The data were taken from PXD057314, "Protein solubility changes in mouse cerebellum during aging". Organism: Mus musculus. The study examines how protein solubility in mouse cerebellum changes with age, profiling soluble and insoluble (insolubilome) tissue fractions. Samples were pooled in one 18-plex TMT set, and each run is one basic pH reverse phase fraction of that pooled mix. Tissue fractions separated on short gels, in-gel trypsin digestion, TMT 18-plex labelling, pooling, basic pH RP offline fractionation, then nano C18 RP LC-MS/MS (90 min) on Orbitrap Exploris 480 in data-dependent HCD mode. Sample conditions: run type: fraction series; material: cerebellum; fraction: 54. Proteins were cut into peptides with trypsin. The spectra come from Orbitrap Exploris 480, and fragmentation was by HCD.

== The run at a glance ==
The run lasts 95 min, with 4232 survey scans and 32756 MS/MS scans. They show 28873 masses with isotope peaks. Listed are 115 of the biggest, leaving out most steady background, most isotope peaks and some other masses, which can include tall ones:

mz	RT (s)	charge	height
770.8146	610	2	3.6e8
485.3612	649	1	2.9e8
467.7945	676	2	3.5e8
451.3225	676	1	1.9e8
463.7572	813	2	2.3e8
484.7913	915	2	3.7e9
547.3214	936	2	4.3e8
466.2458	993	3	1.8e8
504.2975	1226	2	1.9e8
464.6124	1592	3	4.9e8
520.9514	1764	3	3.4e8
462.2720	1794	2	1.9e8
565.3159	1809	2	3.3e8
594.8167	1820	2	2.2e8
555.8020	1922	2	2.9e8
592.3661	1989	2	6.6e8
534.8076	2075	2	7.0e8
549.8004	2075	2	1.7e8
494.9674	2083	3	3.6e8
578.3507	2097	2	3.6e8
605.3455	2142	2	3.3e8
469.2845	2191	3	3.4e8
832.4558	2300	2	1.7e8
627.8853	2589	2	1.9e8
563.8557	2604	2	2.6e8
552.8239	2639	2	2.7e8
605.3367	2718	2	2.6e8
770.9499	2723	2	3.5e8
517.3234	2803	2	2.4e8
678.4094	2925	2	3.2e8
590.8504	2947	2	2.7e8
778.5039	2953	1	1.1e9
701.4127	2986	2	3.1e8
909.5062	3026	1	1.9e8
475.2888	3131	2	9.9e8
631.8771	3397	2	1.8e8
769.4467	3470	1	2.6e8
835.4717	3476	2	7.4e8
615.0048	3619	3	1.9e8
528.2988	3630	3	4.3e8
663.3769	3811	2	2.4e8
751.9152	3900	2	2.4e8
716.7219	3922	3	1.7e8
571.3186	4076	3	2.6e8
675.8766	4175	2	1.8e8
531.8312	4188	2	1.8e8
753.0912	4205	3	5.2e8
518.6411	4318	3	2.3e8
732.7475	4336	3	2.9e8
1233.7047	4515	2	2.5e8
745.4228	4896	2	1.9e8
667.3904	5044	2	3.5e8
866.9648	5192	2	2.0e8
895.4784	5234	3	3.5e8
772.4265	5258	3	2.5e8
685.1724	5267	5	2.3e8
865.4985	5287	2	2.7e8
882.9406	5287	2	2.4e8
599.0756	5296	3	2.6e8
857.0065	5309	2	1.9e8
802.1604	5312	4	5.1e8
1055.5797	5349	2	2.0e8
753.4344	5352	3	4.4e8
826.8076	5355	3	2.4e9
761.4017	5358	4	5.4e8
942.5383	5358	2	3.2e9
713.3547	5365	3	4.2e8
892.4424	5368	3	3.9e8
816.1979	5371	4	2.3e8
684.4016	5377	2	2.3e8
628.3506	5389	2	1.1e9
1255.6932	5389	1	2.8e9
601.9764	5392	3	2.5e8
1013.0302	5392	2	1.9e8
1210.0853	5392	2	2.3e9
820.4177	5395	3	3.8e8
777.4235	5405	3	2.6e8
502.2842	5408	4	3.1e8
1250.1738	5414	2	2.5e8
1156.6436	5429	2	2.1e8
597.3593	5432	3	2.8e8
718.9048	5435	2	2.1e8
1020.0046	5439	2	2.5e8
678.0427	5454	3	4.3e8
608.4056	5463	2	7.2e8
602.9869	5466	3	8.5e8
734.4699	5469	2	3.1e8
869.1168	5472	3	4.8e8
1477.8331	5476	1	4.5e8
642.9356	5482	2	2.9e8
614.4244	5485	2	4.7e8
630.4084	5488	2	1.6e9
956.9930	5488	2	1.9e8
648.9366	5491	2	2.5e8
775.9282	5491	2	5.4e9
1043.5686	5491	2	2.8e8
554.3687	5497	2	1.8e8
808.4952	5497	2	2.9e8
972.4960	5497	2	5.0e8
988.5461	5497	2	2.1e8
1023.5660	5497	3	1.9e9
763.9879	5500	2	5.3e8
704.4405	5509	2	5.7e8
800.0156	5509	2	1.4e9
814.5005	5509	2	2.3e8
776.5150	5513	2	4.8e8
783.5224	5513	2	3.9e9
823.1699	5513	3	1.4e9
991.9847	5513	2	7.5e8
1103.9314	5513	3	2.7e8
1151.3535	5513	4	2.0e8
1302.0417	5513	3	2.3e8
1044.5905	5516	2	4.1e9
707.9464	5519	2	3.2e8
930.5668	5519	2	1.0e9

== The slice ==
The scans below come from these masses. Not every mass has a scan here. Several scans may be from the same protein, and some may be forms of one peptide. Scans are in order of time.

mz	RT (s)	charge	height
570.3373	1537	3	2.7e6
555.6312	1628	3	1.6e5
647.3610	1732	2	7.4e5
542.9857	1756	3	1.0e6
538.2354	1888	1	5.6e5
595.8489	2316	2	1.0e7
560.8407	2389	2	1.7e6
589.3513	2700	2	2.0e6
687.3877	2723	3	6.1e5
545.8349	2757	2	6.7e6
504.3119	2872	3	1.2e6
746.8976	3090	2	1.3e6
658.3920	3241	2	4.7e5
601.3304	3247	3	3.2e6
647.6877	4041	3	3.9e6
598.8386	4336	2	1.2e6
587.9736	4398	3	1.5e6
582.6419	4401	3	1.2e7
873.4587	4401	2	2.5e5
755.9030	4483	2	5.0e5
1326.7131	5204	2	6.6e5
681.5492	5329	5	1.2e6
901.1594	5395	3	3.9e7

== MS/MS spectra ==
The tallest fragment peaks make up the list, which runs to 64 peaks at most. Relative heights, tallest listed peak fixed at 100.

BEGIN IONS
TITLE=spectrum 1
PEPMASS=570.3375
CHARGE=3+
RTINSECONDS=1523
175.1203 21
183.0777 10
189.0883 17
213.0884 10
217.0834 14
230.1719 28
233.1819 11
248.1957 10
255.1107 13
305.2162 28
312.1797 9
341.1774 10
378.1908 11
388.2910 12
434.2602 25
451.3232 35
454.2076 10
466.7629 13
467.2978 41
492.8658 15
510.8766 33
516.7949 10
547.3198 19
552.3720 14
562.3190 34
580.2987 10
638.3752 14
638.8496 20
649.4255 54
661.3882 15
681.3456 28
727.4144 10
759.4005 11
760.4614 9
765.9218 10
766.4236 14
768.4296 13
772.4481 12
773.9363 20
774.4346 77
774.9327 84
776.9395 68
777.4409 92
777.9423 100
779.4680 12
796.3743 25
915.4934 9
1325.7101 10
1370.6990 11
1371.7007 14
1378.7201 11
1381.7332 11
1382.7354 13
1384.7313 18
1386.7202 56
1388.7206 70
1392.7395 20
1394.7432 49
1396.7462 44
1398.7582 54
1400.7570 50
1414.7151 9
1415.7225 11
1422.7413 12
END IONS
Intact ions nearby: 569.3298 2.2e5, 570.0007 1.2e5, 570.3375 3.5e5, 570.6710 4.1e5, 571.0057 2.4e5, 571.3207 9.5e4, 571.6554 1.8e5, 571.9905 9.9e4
Ions assigned: 305.2162 (cleaved tag), 434.2602 (b1), 451.3232 (y1), 466.7629 (b5^2), 467.2978 (y5^2), 552.3720 (y2), 562.3190 (b2), 638.3752 (y8^2), 649.4255 (y3), 661.3882 (b3), 760.4614 (y4-NH3), 915.4934 (b5-NH3)
Suggested sequence: [+304.2071]-EQVDRQPTK[+304.2071]
Confidence: 99%
Runners-up: none found

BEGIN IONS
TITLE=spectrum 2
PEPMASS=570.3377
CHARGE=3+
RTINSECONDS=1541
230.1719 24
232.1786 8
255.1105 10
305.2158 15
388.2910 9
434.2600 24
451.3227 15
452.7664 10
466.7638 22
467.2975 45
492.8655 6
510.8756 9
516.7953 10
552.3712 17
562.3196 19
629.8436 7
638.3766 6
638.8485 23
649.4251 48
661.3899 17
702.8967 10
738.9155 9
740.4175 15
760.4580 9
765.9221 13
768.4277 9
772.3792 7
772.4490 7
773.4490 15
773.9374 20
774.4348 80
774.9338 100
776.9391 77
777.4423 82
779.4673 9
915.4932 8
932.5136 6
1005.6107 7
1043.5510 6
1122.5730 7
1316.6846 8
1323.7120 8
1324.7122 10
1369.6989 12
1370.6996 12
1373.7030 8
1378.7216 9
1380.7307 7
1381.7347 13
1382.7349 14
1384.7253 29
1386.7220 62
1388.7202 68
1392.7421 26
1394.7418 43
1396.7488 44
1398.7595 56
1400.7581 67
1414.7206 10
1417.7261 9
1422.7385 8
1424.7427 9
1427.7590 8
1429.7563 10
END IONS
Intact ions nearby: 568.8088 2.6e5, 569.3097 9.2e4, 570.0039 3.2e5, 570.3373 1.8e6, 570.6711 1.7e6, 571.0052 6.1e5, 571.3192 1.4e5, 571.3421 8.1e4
The same precursor as scan 1 and at about the same time. Recurring here: scan 1's b2, b3, b5^2, y1, y2, y3, y5^2 and y8^2.
Ions assigned: 305.2158 (cleaved tag), 434.2600 (b1), 451.3227 (y1), 466.7638 (b5^2), 467.2975 (y5^2), 552.3712 (y2), 562.3196 (b2), 629.8436 (b8^2), 638.3766 (y8^2), 649.4251 (y3), 661.3899 (b3), 760.4580 (y4-NH3), 915.4932 (b5-NH3), 932.5136 (b5), 1043.5510 (b6-NH3)
Suggested sequence: [+304.2071]-EQVDRQPTK[+304.2071]
Confidence: 99%
Runners-up: none found

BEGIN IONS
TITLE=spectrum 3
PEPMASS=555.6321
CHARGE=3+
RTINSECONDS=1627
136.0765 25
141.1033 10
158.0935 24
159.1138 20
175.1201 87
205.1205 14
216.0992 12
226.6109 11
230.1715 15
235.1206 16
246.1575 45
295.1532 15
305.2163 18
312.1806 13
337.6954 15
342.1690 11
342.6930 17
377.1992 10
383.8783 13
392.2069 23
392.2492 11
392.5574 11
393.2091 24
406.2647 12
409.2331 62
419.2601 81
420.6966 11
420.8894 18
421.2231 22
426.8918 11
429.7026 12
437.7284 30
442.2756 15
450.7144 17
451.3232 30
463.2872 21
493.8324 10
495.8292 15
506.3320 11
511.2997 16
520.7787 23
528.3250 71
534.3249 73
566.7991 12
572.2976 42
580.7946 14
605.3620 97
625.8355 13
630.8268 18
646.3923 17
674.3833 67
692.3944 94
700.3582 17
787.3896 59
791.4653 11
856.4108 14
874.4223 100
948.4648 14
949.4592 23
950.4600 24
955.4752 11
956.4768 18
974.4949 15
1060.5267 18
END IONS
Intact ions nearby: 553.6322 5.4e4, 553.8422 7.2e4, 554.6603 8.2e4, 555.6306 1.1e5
Ions assigned: 136.0765 (imm(Y)), 158.0935 (y1-NH3), 175.1201 (y1), 205.1205 (y3^2), 216.0992 (int SQ), 235.1206 (int PH), 295.1532 (y2-NH3), 305.2163 (cleaved tag), 312.1806 (y2), 342.1690 (y5-NH3^2), 392.2069 (y3-NH3), 406.2647 (b1), 409.2331 (y3), 463.2872 (b2), 506.3320 (a3), 534.3249 (b3), 572.2976 (y4), 605.3620 (b4), 674.3833 (b5-H2O), 692.3944 (b5), 700.3582 (y5), 787.3896 (y6), 791.4653 (b6), 856.4108 (y7-H2O), 874.4223 (y7), 955.4752 (y8-H2O), 1060.5267 (y9)
Suggested sequence: [+304.2071]-TGAASVSSQYPHR
Confidence: 99%
Runners-up: none found

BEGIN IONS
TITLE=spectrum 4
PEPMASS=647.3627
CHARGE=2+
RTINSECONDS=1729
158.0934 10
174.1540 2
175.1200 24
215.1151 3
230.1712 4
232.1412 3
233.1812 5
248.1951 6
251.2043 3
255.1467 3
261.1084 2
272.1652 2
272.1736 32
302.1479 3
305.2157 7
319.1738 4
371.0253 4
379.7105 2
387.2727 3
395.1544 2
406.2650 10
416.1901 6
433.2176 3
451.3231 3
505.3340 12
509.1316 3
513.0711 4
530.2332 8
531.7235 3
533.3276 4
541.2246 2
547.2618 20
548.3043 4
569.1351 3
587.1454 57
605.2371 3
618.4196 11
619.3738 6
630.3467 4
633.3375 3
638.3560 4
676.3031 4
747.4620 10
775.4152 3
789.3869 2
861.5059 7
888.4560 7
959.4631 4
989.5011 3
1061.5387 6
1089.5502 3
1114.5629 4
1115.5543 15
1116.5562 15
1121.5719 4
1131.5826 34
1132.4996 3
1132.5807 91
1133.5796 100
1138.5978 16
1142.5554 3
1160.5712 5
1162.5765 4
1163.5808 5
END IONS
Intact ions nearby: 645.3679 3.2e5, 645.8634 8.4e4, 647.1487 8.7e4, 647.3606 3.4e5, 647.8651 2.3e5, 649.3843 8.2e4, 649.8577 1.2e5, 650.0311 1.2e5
Ions assigned: 158.0934 (y1-NH3), 175.1200 (y1), 215.1151 (y2-NH3), 232.1412 (y2), 302.1479 (y3-NH3), 305.2157 (cleaved tag), 319.1738 (y3), 406.2650 (b1), 416.1901 (y4-NH3), 433.2176 (y4), 505.3340 (b2), 530.2332 (y5-NH3), 547.2618 (y5), 618.4196 (b3), 638.3560 (prec-H2O^2), 676.3031 (y6), 747.4620 (b4), 789.3869 (y7), 861.5059 (b5), 888.4560 (y8)
Suggested sequence: [+304.2071]-TVLENNSGR
Confidence: 99%
Runners-up: none found

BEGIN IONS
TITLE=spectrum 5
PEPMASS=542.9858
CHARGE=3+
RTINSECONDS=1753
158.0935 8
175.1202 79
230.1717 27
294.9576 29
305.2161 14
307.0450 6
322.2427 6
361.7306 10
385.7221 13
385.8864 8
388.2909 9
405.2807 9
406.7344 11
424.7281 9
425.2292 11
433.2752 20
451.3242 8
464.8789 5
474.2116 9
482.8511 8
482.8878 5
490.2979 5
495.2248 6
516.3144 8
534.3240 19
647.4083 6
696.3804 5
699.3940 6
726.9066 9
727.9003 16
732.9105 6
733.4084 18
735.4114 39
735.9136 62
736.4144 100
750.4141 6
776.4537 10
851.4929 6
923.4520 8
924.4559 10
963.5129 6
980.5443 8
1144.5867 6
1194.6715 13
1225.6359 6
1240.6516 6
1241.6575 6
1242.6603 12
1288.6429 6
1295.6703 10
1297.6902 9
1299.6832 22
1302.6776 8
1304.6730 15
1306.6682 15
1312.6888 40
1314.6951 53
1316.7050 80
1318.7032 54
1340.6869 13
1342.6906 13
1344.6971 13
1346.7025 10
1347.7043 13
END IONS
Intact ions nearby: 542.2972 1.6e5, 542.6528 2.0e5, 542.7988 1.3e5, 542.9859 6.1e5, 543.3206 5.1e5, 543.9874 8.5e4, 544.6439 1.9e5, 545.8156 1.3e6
Ions assigned: 158.0935 (y1-NH3), 175.1202 (y1), 305.2161 (cleaved tag), 361.7306 (y3^2), 405.2807 (a1), 433.2752 (b1), 516.3144 (b2-H2O), 534.3240 (b2), 647.4083 (b3), 776.4537 (b4), 851.4929 (y4), 963.5129 (y5-NH3), 980.5443 (y5), 1194.6715 (y7)
Suggested sequence: [+304.2071]-QTIEEK[+304.2071]DR
Confidence: 99%
Runners-up: none found

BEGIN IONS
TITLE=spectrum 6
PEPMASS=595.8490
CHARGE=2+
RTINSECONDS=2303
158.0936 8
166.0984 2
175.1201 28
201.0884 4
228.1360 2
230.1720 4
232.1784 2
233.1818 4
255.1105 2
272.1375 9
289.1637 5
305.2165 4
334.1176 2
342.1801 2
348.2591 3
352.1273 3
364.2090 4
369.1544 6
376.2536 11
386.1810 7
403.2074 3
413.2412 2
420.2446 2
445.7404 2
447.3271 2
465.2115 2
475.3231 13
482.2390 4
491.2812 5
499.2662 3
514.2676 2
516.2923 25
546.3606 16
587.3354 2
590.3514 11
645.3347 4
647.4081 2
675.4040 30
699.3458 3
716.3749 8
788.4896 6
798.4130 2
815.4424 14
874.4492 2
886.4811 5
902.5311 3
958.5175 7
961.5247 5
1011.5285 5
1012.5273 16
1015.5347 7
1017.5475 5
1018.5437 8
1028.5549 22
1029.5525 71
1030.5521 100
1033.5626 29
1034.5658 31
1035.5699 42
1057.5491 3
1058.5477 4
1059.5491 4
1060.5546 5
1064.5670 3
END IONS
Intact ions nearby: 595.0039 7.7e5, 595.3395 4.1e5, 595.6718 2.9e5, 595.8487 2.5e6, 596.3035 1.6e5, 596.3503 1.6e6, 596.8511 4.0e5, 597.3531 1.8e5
Ions assigned: 158.0936 (y1-NH3), 175.1201 (y1), 272.1375 (y2-NH3), 289.1637 (y2), 305.2165 (cleaved tag), 342.1801 (int LNN), 348.2591 (a1), 376.2536 (b1), 386.1810 (y3-NH3), 403.2074 (y3), 413.2412 (int VAEL), 447.3271 (a2), 475.3231 (b2), 499.2662 (y4-NH3), 516.2923 (y4), 546.3606 (b3), 587.3354 (prec-NH3^2), 645.3347 (y5), 647.4081 (a4), 675.4040 (b4), 699.3458 (y6-NH3), 716.3749 (y6), 788.4896 (b5), 798.4130 (y7-NH3), 815.4424 (y7), 902.5311 (b6)
Suggested sequence: [+304.2071]-AVAELNNR
Confidence: 99%
Runners-up: none found

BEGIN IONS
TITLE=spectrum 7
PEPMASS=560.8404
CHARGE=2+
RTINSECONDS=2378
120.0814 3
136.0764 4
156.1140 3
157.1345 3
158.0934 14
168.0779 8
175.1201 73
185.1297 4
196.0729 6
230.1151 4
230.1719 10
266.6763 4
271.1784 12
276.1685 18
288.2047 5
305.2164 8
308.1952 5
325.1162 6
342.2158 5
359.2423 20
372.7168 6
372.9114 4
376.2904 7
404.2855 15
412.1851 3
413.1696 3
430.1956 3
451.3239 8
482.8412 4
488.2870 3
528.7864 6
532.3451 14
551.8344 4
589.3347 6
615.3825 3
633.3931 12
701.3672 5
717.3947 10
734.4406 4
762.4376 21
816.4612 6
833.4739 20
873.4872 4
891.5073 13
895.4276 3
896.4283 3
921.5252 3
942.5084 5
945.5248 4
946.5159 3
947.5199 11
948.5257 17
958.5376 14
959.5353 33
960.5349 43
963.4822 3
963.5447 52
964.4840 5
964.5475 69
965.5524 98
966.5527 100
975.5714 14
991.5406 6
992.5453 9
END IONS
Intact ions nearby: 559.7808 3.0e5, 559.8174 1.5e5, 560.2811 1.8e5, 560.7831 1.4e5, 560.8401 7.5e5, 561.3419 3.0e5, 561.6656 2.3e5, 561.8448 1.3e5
Ions assigned: 158.0934 (y1-NH3), 175.1201 (y1), 271.1784 (y2-NH3), 288.2047 (y2), 305.2164 (cleaved tag), 342.2158 (y3-NH3), 359.2423 (y3), 376.2904 (a1), 404.2855 (b1), 430.1956 (int QTEA), 488.2870 (y4), 532.3451 (b2), 551.8344 (prec-H2O^2), 589.3347 (y5), 615.3825 (b3-H2O), 633.3931 (b3), 717.3947 (y6), 734.4406 (a4), 762.4376 (b4), 833.4739 (b5)
Suggested sequence: [+304.2071]-VQTEALR
Confidence: 99%
Runners-up: none found

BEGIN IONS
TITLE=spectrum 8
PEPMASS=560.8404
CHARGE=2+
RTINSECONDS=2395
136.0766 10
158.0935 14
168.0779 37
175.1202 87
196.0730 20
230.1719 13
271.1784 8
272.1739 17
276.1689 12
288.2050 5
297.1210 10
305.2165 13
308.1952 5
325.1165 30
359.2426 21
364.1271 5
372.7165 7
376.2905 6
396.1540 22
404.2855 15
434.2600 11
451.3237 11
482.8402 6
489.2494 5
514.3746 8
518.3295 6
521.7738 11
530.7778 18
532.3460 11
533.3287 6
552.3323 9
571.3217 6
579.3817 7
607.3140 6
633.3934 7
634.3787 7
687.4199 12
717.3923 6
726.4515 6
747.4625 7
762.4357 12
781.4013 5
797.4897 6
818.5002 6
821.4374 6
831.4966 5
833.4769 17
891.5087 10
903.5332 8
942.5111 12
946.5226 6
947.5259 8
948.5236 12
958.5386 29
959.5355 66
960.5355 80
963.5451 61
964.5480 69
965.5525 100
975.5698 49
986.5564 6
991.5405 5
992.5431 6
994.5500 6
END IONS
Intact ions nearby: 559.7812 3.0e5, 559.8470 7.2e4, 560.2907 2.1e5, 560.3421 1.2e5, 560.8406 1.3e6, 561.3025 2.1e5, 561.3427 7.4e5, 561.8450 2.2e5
The same precursor as scan 7 and at about the same time. Recurring here: scan 7's b2, b3, b4, b5, y1, y2, y3 and y6.
Ions assigned: 158.0935 (y1-NH3), 175.1202 (y1), 271.1784 (y2-NH3), 288.2050 (y2), 305.2165 (cleaved tag), 359.2426 (y3), 376.2905 (a1), 404.2855 (b1), 532.3460 (b2), 571.3217 (y5-H2O), 633.3934 (b3), 717.3923 (y6), 762.4357 (b4), 833.4769 (b5)
Suggested sequence: [+304.2071]-VQTEALR
Confidence: 99%
Runners-up: none found

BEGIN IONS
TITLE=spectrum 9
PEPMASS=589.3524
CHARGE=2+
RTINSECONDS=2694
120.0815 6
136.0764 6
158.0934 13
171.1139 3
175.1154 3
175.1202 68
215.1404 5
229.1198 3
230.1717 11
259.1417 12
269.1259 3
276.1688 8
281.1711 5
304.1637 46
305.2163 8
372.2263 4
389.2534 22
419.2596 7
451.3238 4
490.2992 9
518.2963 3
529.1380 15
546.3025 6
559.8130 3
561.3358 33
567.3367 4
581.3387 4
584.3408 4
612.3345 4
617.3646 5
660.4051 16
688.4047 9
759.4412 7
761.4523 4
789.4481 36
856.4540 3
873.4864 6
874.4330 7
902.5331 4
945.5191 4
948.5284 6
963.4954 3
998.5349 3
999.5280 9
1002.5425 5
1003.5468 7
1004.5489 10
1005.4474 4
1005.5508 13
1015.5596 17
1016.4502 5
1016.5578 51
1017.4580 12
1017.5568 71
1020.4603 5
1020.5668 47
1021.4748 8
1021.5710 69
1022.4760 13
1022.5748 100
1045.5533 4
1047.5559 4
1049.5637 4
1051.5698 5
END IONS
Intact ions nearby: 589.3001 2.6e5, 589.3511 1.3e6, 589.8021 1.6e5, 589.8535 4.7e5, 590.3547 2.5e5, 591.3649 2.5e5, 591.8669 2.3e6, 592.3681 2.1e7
Ions assigned: 158.0934 (y1-NH3), 175.1202 (y1), 259.1417 (y2-NH3), 276.1688 (y2), 305.2163 (cleaved tag), 372.2263 (y3-NH3), 389.2534 (y3), 419.2596 (b1), 490.2992 (b2), 518.2963 (y4), 561.3358 (b3), 617.3646 (y5), 660.4051 (b4), 688.4047 (y6), 759.4412 (y7), 761.4523 (a5), 789.4481 (b5), 902.5331 (b6)
Suggested sequence: [+304.2071]-NAAVELTR
Confidence: 99%
Runners-up: none found

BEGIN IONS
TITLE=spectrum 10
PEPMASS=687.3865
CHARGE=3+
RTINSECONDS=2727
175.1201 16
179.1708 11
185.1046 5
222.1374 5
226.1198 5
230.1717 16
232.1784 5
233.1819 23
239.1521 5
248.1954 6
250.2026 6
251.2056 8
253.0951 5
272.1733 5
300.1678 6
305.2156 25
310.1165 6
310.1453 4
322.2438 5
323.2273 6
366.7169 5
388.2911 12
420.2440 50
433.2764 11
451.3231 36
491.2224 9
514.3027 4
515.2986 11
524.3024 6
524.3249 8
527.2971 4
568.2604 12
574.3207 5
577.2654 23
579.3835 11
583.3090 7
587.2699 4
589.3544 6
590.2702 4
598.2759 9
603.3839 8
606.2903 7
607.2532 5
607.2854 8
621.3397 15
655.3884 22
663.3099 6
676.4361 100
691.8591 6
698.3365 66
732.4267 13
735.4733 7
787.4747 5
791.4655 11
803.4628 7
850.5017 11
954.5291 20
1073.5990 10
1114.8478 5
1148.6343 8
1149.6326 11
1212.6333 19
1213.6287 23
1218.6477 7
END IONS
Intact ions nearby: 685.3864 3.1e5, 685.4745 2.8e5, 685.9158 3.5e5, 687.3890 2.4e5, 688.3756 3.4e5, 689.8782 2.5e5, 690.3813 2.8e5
Ions assigned: 305.2156 (cleaved tag), 433.2764 (b1), 451.3231 (y1), 579.3835 (y2), 603.3839 (b3), 691.8591 (b11^2), 732.4267 (b4), 735.4733 (y4), 803.4628 (b5), 850.5017 (y5), 1073.5990 (b8)
Suggested sequence: [+304.2071]-QVAEAQAAHDGVQK[+304.2071]
Confidence: 90%
Runners-up: none found

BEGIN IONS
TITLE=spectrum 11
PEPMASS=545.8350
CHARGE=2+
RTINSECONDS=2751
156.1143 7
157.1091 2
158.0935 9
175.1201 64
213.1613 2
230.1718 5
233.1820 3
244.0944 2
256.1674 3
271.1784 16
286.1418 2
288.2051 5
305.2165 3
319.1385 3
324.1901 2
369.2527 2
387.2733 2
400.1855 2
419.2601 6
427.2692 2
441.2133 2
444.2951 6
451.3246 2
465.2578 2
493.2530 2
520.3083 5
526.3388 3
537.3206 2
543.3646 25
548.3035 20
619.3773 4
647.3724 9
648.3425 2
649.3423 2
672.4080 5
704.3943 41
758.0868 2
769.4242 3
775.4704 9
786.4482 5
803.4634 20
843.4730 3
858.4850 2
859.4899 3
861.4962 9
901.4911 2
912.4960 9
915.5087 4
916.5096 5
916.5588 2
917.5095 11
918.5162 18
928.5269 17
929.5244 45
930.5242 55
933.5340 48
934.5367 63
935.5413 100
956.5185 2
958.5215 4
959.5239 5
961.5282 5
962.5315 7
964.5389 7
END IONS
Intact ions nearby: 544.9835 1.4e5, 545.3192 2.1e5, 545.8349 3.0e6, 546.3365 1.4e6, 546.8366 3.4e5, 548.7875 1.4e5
Ions assigned: 157.1091 (y1-H2O), 158.0935 (y1-NH3), 175.1201 (y1), 256.1674 (int VGV), 271.1784 (y2-NH3), 286.1418 (int EVG), 288.2051 (y2), 305.2165 (cleaved tag), 369.2527 (int VGVL), 387.2733 (y3), 419.2601 (b1), 427.2692 (y4-NH3), 444.2951 (y4), 520.3083 (a2), 526.3388 (y5-NH3), 537.3206 (prec-NH3^2), 543.3646 (y5), 548.3035 (b2), 619.3773 (a3), 647.3724 (b3), 672.4080 (y6), 704.3943 (b4), 775.4704 (a5), 803.4634 (b5)
Suggested sequence: [+304.2071]-NEVGVLR
Confidence: 99%
Runners-up: none found

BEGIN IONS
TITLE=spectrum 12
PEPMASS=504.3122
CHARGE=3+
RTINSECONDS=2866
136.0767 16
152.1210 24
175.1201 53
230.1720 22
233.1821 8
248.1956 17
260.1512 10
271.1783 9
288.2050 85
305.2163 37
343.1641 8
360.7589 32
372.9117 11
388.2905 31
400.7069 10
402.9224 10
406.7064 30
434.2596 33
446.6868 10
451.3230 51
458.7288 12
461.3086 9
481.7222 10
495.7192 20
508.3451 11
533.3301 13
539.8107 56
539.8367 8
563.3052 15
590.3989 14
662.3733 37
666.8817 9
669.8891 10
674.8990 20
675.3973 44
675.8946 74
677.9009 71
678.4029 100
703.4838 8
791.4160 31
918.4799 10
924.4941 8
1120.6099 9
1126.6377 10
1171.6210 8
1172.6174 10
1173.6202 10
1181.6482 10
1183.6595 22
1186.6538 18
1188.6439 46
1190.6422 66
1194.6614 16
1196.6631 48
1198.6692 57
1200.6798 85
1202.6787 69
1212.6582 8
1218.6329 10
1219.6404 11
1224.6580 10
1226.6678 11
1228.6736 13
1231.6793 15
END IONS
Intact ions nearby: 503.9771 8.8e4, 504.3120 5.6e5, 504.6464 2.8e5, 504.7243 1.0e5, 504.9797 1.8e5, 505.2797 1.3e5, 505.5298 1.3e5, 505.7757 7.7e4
Ions assigned: 305.2163 (cleaved tag), 360.7589 (y3^2), 434.2596 (b1), 451.3230 (y1), 533.3301 (b2), 590.3989 (y2-NH3), 662.3733 (b3), 703.4838 (y3-NH3), 791.4160 (b4)
Suggested sequence: [+304.2071]-EVEEIRK[+304.2071]
Confidence: 65%
Runners-up: none found

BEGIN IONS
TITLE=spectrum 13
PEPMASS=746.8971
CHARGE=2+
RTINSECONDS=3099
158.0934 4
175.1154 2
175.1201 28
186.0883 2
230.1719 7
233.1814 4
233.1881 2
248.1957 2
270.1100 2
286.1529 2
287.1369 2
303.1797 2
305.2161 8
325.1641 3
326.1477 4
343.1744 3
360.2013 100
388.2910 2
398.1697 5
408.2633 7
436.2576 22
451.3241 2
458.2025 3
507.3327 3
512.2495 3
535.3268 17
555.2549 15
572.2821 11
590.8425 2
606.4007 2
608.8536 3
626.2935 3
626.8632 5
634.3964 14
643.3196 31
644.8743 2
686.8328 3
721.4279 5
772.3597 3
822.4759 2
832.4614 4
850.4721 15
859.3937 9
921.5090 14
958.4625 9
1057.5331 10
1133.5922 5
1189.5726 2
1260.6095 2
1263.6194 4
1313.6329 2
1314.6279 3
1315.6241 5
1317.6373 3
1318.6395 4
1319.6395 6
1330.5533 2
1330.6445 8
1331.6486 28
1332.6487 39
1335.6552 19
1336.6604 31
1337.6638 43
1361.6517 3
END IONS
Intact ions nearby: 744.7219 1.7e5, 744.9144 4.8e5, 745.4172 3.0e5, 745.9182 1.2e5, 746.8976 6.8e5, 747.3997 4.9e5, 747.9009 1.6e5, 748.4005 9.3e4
Ions assigned: 158.0934 (y1-NH3), 175.1201 (y1), 186.0883 (int GQ), 270.1100 (int PDG), 286.1529 (y2-NH3), 303.1797 (y2), 305.2161 (cleaved tag), 343.1744 (y3-NH3), 360.2013 (y3), 398.1697 (int PDGQ), 408.2633 (a1), 436.2576 (b1), 458.2025 (y4-NH3), 507.3327 (a2), 535.3268 (b2), 555.2549 (y5-NH3), 572.2821 (y5), 606.4007 (a3), 626.2935 (y6-NH3), 634.3964 (b3), 643.3196 (y6), 721.4279 (b4), 772.3597 (y7), 822.4759 (a5), 832.4614 (b5-H2O), 850.4721 (b5), 859.3937 (y8), 921.5090 (b6), 958.4625 (y9), 1057.5331 (y10), 1133.5922 (b8)
Suggested sequence: [+304.2071]-MVVSEAPDGQR
Confidence: 99%
Runners-up: none found

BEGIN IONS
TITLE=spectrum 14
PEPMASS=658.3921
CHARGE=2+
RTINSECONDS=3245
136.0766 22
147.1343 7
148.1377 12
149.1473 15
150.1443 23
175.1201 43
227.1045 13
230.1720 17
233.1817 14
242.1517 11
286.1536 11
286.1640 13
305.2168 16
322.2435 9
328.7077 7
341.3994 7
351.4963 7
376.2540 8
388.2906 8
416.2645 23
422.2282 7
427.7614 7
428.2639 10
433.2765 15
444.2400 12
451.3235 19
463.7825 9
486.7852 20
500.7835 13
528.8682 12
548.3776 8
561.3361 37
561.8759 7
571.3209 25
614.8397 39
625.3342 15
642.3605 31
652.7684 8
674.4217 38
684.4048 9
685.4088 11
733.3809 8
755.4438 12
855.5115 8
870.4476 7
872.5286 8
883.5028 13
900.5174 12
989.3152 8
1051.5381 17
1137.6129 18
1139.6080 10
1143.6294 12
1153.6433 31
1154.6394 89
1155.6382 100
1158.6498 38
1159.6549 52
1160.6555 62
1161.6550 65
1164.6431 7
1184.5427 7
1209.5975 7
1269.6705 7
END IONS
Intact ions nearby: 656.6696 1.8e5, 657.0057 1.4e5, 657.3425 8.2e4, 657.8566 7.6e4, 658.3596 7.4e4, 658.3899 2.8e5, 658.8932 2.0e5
Ions assigned: 175.1201 (y1), 286.1536 (y2-NH3), 305.2168 (cleaved tag), 416.2645 (y3), 433.2765 (b1), 561.3361 (b2), 625.3342 (y5-NH3), 642.3605 (y5), 674.4217 (b3), 755.4438 (y6), 883.5028 (y7), 900.5174 (b5)
Suggested sequence: [+304.2071]-QQLPEIQR
Confidence: 98%
Runners-up: none found

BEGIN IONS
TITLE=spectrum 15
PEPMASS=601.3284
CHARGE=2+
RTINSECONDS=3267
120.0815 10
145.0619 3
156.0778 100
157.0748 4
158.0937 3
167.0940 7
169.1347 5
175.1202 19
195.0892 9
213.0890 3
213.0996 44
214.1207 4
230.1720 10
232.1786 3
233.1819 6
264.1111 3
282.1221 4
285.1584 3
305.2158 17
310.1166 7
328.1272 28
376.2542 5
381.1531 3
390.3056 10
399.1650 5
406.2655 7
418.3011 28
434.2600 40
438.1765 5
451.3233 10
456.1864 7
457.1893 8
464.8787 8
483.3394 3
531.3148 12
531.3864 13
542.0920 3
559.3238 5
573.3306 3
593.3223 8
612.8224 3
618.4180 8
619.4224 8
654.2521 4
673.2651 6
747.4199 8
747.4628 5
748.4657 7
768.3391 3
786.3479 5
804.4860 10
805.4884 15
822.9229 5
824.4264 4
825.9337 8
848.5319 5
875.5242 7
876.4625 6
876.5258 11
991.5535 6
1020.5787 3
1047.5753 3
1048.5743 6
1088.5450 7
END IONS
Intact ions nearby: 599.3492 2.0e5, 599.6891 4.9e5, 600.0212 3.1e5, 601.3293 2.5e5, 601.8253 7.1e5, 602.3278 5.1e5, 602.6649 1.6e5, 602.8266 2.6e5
Ions assigned: 156.0778 (y1), 195.0892 (y2-H2O), 213.0996 (y2), 305.2158 (cleaved tag), 310.1166 (y3-NH3), 381.1531 (y4-NH3), 390.3056 (a1), 418.3011 (b1), 438.1765 (y5-NH3), 531.3864 (b2), 618.4180 (b3), 654.2521 (y7-NH3), 747.4628 (b4), 804.4860 (b5), 875.5242 (b6)
Suggested sequence: [+304.2071]-ILSEGANGH
Confidence: 90%
Runners-up: none found

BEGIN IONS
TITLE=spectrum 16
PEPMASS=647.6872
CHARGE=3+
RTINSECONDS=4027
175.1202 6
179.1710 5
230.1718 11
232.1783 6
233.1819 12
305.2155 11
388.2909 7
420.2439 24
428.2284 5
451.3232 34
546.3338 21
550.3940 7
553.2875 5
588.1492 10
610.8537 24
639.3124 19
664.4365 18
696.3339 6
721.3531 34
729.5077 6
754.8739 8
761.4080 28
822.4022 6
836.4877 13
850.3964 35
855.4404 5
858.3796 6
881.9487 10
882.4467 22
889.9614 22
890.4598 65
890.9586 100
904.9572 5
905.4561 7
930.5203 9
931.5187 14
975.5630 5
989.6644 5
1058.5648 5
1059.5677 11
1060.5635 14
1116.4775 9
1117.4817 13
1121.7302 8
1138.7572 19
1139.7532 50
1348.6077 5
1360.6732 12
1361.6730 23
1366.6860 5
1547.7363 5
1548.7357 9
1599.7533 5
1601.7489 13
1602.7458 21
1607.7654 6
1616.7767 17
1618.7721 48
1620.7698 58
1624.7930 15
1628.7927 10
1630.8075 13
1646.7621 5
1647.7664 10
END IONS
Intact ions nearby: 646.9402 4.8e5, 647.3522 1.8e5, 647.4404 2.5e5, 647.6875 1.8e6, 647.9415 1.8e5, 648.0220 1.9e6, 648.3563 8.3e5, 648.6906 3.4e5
Ions assigned: 305.2155 (cleaved tag), 420.2439 (b1), 428.2284 (int VRGD), 451.3232 (y1), 546.3338 (y7^2), 550.3940 (y2), 553.2875 (b6^2), 610.8537 (y8^2), 639.3124 (b8^2), 664.4365 (y3), 696.3339 (b9^2), 721.3531 (b3), 761.4080 (y10^2), 822.4022 (a4), 836.4877 (y5), 850.3964 (b4), 975.5630 (y6-NH3)
Suggested sequence: [+304.2071]-DWDEVRGDNVK[+304.2071]
Confidence: 99%
Runners-up: none found

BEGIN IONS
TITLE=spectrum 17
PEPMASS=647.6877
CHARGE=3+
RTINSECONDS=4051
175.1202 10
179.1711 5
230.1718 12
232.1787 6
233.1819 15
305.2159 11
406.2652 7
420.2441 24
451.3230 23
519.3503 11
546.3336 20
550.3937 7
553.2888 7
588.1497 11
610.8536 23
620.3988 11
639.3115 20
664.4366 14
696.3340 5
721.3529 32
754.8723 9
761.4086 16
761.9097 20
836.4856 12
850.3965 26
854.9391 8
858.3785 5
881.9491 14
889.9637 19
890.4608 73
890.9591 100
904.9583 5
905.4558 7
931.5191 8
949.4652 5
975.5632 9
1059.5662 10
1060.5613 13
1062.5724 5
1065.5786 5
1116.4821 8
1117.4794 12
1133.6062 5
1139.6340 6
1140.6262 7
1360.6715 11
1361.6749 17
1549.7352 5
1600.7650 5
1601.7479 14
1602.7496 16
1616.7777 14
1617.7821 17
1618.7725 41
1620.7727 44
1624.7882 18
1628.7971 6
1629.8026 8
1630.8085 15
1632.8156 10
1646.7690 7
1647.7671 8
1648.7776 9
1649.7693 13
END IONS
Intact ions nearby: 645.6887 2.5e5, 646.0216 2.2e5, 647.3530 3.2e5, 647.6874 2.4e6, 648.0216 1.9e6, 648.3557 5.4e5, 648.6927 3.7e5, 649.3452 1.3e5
Same precursor as scan 16 and at about the same time. The peaks in common include that scan's b9^2, y1, y2, y3, y5, y7^2, y8^2 and y10^2.
Ions assigned: 305.2159 (cleaved tag), 420.2441 (b1), 451.3230 (y1), 546.3336 (y7^2), 550.3937 (y2), 553.2888 (b6^2), 610.8536 (y8^2), 639.3115 (b8^2), 664.4366 (y3), 696.3340 (b9^2), 721.3529 (b3), 761.4086 (y10^2), 761.9097 (y10^2+i), 836.4856 (y5), 850.3965 (b4), 949.4652 (b5), 975.5632 (y6-NH3)
Suggested sequence: [+304.2071]-DWDEVRGDNVK[+304.2071]
Confidence: 99%
Runners-up: none found

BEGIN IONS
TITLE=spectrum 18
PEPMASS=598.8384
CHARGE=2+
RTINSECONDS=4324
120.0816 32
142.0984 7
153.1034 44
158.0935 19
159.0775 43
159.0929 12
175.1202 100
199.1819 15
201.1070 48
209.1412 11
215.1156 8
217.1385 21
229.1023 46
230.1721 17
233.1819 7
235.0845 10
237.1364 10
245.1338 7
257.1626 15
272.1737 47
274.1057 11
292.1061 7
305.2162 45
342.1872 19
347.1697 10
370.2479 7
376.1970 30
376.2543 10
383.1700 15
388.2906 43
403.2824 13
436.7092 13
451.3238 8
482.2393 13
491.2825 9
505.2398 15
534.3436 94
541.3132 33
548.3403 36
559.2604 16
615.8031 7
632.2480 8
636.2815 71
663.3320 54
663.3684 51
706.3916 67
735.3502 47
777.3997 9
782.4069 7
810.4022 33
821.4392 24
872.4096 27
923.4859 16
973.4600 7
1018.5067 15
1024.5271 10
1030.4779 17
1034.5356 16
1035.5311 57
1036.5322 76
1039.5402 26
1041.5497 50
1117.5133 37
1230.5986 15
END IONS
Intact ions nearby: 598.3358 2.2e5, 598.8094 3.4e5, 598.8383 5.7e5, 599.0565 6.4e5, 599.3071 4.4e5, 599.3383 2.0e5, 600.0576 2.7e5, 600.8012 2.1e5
Ions assigned: 120.0816 (imm(F)), 158.0935 (y1-NH3), 175.1202 (y1), 257.1626 (y2-NH3), 305.2162 (cleaved tag), 370.2479 (y3-NH3), 376.2543 (b1), 491.2825 (b2), 534.3436 (y4), 663.3320 (b4), 706.3916 (y6), 782.4069 (a5), 810.4022 (b5), 923.4859 (b6)
Suggested sequence: [+304.2071]-ADGDFLVR
Confidence: 99%
Runners-up: none found

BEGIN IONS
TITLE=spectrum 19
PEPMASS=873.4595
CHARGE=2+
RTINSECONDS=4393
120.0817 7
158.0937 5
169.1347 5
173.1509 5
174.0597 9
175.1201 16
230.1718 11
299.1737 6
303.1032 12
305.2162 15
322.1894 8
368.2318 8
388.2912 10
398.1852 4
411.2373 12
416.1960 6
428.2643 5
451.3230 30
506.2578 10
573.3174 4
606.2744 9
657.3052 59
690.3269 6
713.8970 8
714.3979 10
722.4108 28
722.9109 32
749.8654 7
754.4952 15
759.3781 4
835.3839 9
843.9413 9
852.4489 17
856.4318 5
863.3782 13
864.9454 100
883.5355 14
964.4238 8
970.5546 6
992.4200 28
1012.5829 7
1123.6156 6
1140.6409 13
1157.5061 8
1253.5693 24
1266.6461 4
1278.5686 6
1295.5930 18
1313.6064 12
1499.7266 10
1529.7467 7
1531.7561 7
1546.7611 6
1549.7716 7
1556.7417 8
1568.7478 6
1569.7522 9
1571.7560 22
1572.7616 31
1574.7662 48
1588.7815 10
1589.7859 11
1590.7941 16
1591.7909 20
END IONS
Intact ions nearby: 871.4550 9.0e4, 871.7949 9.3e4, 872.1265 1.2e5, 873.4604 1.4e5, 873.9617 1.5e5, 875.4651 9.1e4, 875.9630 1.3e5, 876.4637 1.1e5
Ions assigned: 120.0817 (imm(F)), 174.0597 (b1), 303.1032 (b2), 305.2162 (cleaved tag), 451.3230 (y1), 606.2744 (b4), 713.8970 (y8-NH3^2), 714.3979 (y8-NH3^2+i), 722.4108 (y8^2), 722.9109 (y8^2+i), 754.4952 (y3), 835.3839 (a6), 863.3782 (b6), 864.9454 (prec-NH3^2), 883.5355 (y4), 964.4238 (a7), 992.4200 (b7), 1012.5829 (y5), 1123.6156 (y6-NH3), 1140.6409 (y6), 1278.5686 (b9-NH3), 1295.5930 (b9)
Suggested sequence: [+42.0106]-MEFRQEEFRK[+304.2071]
Confidence: 99%
Runners-up: none found

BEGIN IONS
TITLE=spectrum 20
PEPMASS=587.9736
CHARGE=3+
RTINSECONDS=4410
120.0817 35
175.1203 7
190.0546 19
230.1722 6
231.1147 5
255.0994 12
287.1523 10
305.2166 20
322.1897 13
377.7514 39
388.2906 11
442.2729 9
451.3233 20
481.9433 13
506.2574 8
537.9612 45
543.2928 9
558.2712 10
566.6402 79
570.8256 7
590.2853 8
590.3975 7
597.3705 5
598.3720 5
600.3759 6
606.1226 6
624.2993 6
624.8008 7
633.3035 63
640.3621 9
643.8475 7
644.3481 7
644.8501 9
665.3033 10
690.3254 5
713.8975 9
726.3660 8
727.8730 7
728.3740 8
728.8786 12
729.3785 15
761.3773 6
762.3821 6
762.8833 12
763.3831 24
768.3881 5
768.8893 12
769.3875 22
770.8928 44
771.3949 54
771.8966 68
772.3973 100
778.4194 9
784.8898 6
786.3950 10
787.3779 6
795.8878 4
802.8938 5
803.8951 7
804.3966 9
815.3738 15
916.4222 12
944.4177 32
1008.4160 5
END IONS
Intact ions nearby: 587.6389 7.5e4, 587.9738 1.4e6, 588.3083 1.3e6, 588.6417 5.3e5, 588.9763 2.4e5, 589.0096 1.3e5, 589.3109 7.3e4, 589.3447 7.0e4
Compared with scan 19, the neutral mass is about 15.99 Da heavier. Shared peaks include scan 19's y1. Shifted by that mass: scan 19's b1 to 190.0546, b7 to 1008.4160.
Ions assigned: 120.0817 (imm(F)), 190.0546 (b1), 255.0994 (b2-CH4SO), 305.2166 (cleaved tag), 377.7514 (y3^2), 442.2729 (y4^2), 451.3233 (y1), 481.9433 (y8^3), 558.2712 (b4-CH4SO), 566.6402 (prec-CH4SO^3), 570.8256 (y6^2), 590.3975 (y2-NH3), 640.3621 (y7-NH3^2), 713.8975 (y8-NH3^2), 778.4194 (y9-NH3^2), 815.3738 (b6-CH4SO), 944.4177 (b7-CH4SO), 1008.4160 (b7)
Suggested sequence: [+42.0106]-M[+15.9949]EFRQEEFRK[+304.2071]
Confidence: 98%
Runners-up: none found

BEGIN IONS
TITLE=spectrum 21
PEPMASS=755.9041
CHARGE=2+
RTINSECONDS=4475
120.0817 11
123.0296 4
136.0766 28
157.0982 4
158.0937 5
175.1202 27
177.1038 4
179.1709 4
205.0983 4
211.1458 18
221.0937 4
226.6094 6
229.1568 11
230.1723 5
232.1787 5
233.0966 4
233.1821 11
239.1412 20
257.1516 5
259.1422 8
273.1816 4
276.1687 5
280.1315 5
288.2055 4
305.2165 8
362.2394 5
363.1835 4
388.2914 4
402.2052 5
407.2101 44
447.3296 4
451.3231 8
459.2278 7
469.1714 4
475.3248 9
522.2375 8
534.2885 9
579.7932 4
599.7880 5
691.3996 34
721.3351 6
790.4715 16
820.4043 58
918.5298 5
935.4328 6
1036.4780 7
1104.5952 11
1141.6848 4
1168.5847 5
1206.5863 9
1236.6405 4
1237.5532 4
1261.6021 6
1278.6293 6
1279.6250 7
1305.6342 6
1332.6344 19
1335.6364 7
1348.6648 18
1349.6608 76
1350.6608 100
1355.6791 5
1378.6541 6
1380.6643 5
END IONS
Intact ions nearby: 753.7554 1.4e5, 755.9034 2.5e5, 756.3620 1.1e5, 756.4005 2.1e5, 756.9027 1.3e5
Ions assigned: 158.0937 (y1-NH3), 175.1202 (y1), 259.1422 (y2-NH3), 276.1687 (y2), 305.2165 (cleaved tag), 362.2394 (b1), 407.2101 (y3), 447.3296 (a2), 475.3248 (b2), 522.2375 (y4), 691.3996 (b4), 721.3351 (y6), 790.4715 (b5), 820.4043 (y7), 918.5298 (b6), 935.4328 (y8), 1036.4780 (y9), 1104.5952 (b8)
Suggested sequence: [+304.2071]-GLTDVQADMTR
Confidence: 99%
Runners-up: none found

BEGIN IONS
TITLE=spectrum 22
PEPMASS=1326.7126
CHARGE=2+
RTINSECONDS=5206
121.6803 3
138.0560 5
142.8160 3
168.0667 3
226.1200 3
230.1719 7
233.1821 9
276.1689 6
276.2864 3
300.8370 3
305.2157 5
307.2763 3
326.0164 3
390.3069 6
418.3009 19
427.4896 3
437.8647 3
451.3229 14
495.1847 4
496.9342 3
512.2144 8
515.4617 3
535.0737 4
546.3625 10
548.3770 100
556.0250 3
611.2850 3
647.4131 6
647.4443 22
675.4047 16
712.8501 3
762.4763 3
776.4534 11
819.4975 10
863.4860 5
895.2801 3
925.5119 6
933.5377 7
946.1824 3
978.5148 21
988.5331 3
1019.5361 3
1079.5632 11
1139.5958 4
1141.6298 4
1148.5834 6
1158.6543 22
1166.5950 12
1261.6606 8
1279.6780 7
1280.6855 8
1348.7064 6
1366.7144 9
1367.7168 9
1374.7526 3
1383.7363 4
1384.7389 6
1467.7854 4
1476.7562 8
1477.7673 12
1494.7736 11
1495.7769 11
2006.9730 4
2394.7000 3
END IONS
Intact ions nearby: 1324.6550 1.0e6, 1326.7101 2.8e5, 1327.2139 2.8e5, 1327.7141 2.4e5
Ions assigned: 226.1200 (int QP), 305.2157 (cleaved tag), 390.3069 (a1), 418.3009 (b1), 451.3229 (y1), 512.2144 (int PQNGD), 546.3625 (b2), 548.3770 (y2), 611.2850 (int PQNGDV), 647.4131 (a3), 647.4443 (y3), 675.4047 (b3), 762.4763 (y4), 776.4534 (b4), 819.4975 (y5), 863.4860 (b5), 933.5377 (y6), 978.5148 (b6), 1079.5632 (b7), 1141.6298 (y8-NH3), 1148.5834 (b8-H2O), 1158.6543 (y8), 1166.5950 (b8), 1261.6606 (b9-H2O), 1279.6780 (b9), 1280.6855 (b9+i), 1348.7064 (b10-H2O), 1366.7144 (b10), 1367.7168 (b10+i), 1476.7562 (b11-H2O), 1477.7673 (b11-H2O+i), 1494.7736 (b11), 1495.7769 (b11+i)
Suggested sequence: [+304.2071]-LQETSDTSLSQPQNGDVPK[+304.2071]
Confidence: 99%
Runners-up: none found

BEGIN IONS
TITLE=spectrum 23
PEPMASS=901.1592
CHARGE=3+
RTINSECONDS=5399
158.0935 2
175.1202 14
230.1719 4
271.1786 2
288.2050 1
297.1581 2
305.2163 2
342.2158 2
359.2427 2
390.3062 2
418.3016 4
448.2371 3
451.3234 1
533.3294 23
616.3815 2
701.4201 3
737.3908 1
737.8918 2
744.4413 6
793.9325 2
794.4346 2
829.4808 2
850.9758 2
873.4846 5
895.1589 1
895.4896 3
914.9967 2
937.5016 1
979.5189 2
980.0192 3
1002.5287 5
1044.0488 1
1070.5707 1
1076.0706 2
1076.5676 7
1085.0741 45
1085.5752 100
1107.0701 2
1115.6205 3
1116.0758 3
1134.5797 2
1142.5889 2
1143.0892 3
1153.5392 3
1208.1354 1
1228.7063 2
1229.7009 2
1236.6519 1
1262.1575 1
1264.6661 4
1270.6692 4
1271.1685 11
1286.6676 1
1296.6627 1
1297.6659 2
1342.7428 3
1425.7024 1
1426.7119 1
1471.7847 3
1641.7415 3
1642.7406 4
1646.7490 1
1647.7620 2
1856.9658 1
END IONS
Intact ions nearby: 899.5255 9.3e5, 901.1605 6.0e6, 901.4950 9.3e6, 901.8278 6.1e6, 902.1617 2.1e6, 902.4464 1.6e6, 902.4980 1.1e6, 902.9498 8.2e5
Ions assigned: 158.0935 (y1-NH3), 175.1202 (y1), 271.1786 (y2-NH3), 288.2050 (y2), 297.1581 (int PAQ), 305.2163 (cleaved tag), 342.2158 (y3-NH3), 359.2427 (y3), 390.3062 (a1), 418.3016 (b1), 533.3294 (b2), 616.3815 (y6), 701.4201 (b4), 737.3908 (b11^2), 737.8918 (b11^2+i), 744.4413 (y7), 793.9325 (b12^2), 794.4346 (b12^2+i), 829.4808 (b5), 873.4846 (y8), 895.1589 (prec-H2O^3), 895.4896 (prec-NH3^3), 914.9967 (b14^2), 979.5189 (b15^2), 980.0192 (b15^2+i), 1002.5287 (y9), 1076.0706 (y20-H2O^2), 1076.5676 (y20-NH3^2), 1085.0741 (y20^2), 1085.5752 (y20^2+i), 1107.0701 (b18-NH3^2), 1115.6205 (y10), 1142.5889 (y21^2), 1143.0892 (y21^2+i), 1228.7063 (y11), 1229.7009 (y11+i), 1342.7428 (y12), 1471.7847 (y13)
Suggested sequence: [+304.2071]-LDPAQSASRENLLEEQGSIALR
Confidence: 99%
Runners-up: none found

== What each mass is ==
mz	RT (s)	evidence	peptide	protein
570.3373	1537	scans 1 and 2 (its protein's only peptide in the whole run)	[+304.2071]-EQVDRQPTK[+304.2071]	RIKEN cDNA 2410002F23 gene (Q3TE80) (rests on one peptide)
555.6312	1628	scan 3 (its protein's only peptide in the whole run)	[+304.2071]-TGAASVSSQYPHR	Uncharacterized protein C19orf44 homolog (Q922C1) (rests on one peptide)
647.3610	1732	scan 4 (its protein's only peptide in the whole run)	[+304.2071]-TVLENNSGR	Chd2 (rests on one peptide)
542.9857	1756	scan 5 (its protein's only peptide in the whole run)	[+304.2071]-QTIEEK[+304.2071]DR	Trip11 (rests on one peptide)
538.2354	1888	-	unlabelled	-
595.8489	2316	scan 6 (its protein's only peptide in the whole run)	[+304.2071]-AVAELNNR	U2af1l4 (rests on one peptide)
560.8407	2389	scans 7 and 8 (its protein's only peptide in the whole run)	[+304.2071]-VQTEALR	Msh3 (rests on one peptide)
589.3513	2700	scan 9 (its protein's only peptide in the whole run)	[+304.2071]-NAAVELTR	Smad3 (rests on one peptide)
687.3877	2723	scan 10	[+304.2071]-QVAEAQAAHDGVQK[+304.2071]	Crocc2
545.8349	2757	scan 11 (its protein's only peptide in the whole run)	[+304.2071]-NEVGVLR	Braf (rests on one peptide)
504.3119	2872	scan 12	[+304.2071]-EVEEIRK[+304.2071] (uncertain)	-
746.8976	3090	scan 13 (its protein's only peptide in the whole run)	[+304.2071]-MVVSEAPDGQR	Osbpl7 (rests on one peptide)
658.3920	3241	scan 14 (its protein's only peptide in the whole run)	[+304.2071]-QQLPEIQR	Dhx57 (rests on one peptide)
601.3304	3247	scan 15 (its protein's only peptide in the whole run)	[+304.2071]-ILSEGANGH	Jkamp (rests on one peptide)
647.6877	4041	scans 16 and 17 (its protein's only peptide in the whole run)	[+304.2071]-DWDEVRGDNVK[+304.2071]	Yes1 (rests on one peptide)
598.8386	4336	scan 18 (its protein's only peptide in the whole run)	[+304.2071]-ADGDFLVR	Shc2 (rests on one peptide)
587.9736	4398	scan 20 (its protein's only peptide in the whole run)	[+42.0106]-M[+15.9949]EFRQEEFRK[+304.2071]	Slc17a7 (rests on one peptide)
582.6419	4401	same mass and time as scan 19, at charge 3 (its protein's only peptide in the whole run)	[+42.0106]-MEFRQEEFRK[+304.2071]	Slc17a7 (rests on one peptide)
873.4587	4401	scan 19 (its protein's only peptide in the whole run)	[+42.0106]-MEFRQEEFRK[+304.2071]	Slc17a7 (rests on one peptide)
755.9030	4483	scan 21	[+304.2071]-GLTDVQADMTR	Crocc2
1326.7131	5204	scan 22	[+304.2071]-LQETSDTSLSQPQNGDVPK[+304.2071]	Ddx18
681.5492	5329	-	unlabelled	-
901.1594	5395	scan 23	[+304.2071]-LDPAQSASRENLLEEQGSIALR	Sptan1

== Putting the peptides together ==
- Scans 10 and 21: 2 peptides of Ciliary rootlet coiled-coil protein 2 (Crocc2, F6XLV1). These scans cover residues 245-255 and 1220-1233 of its 1638 residues.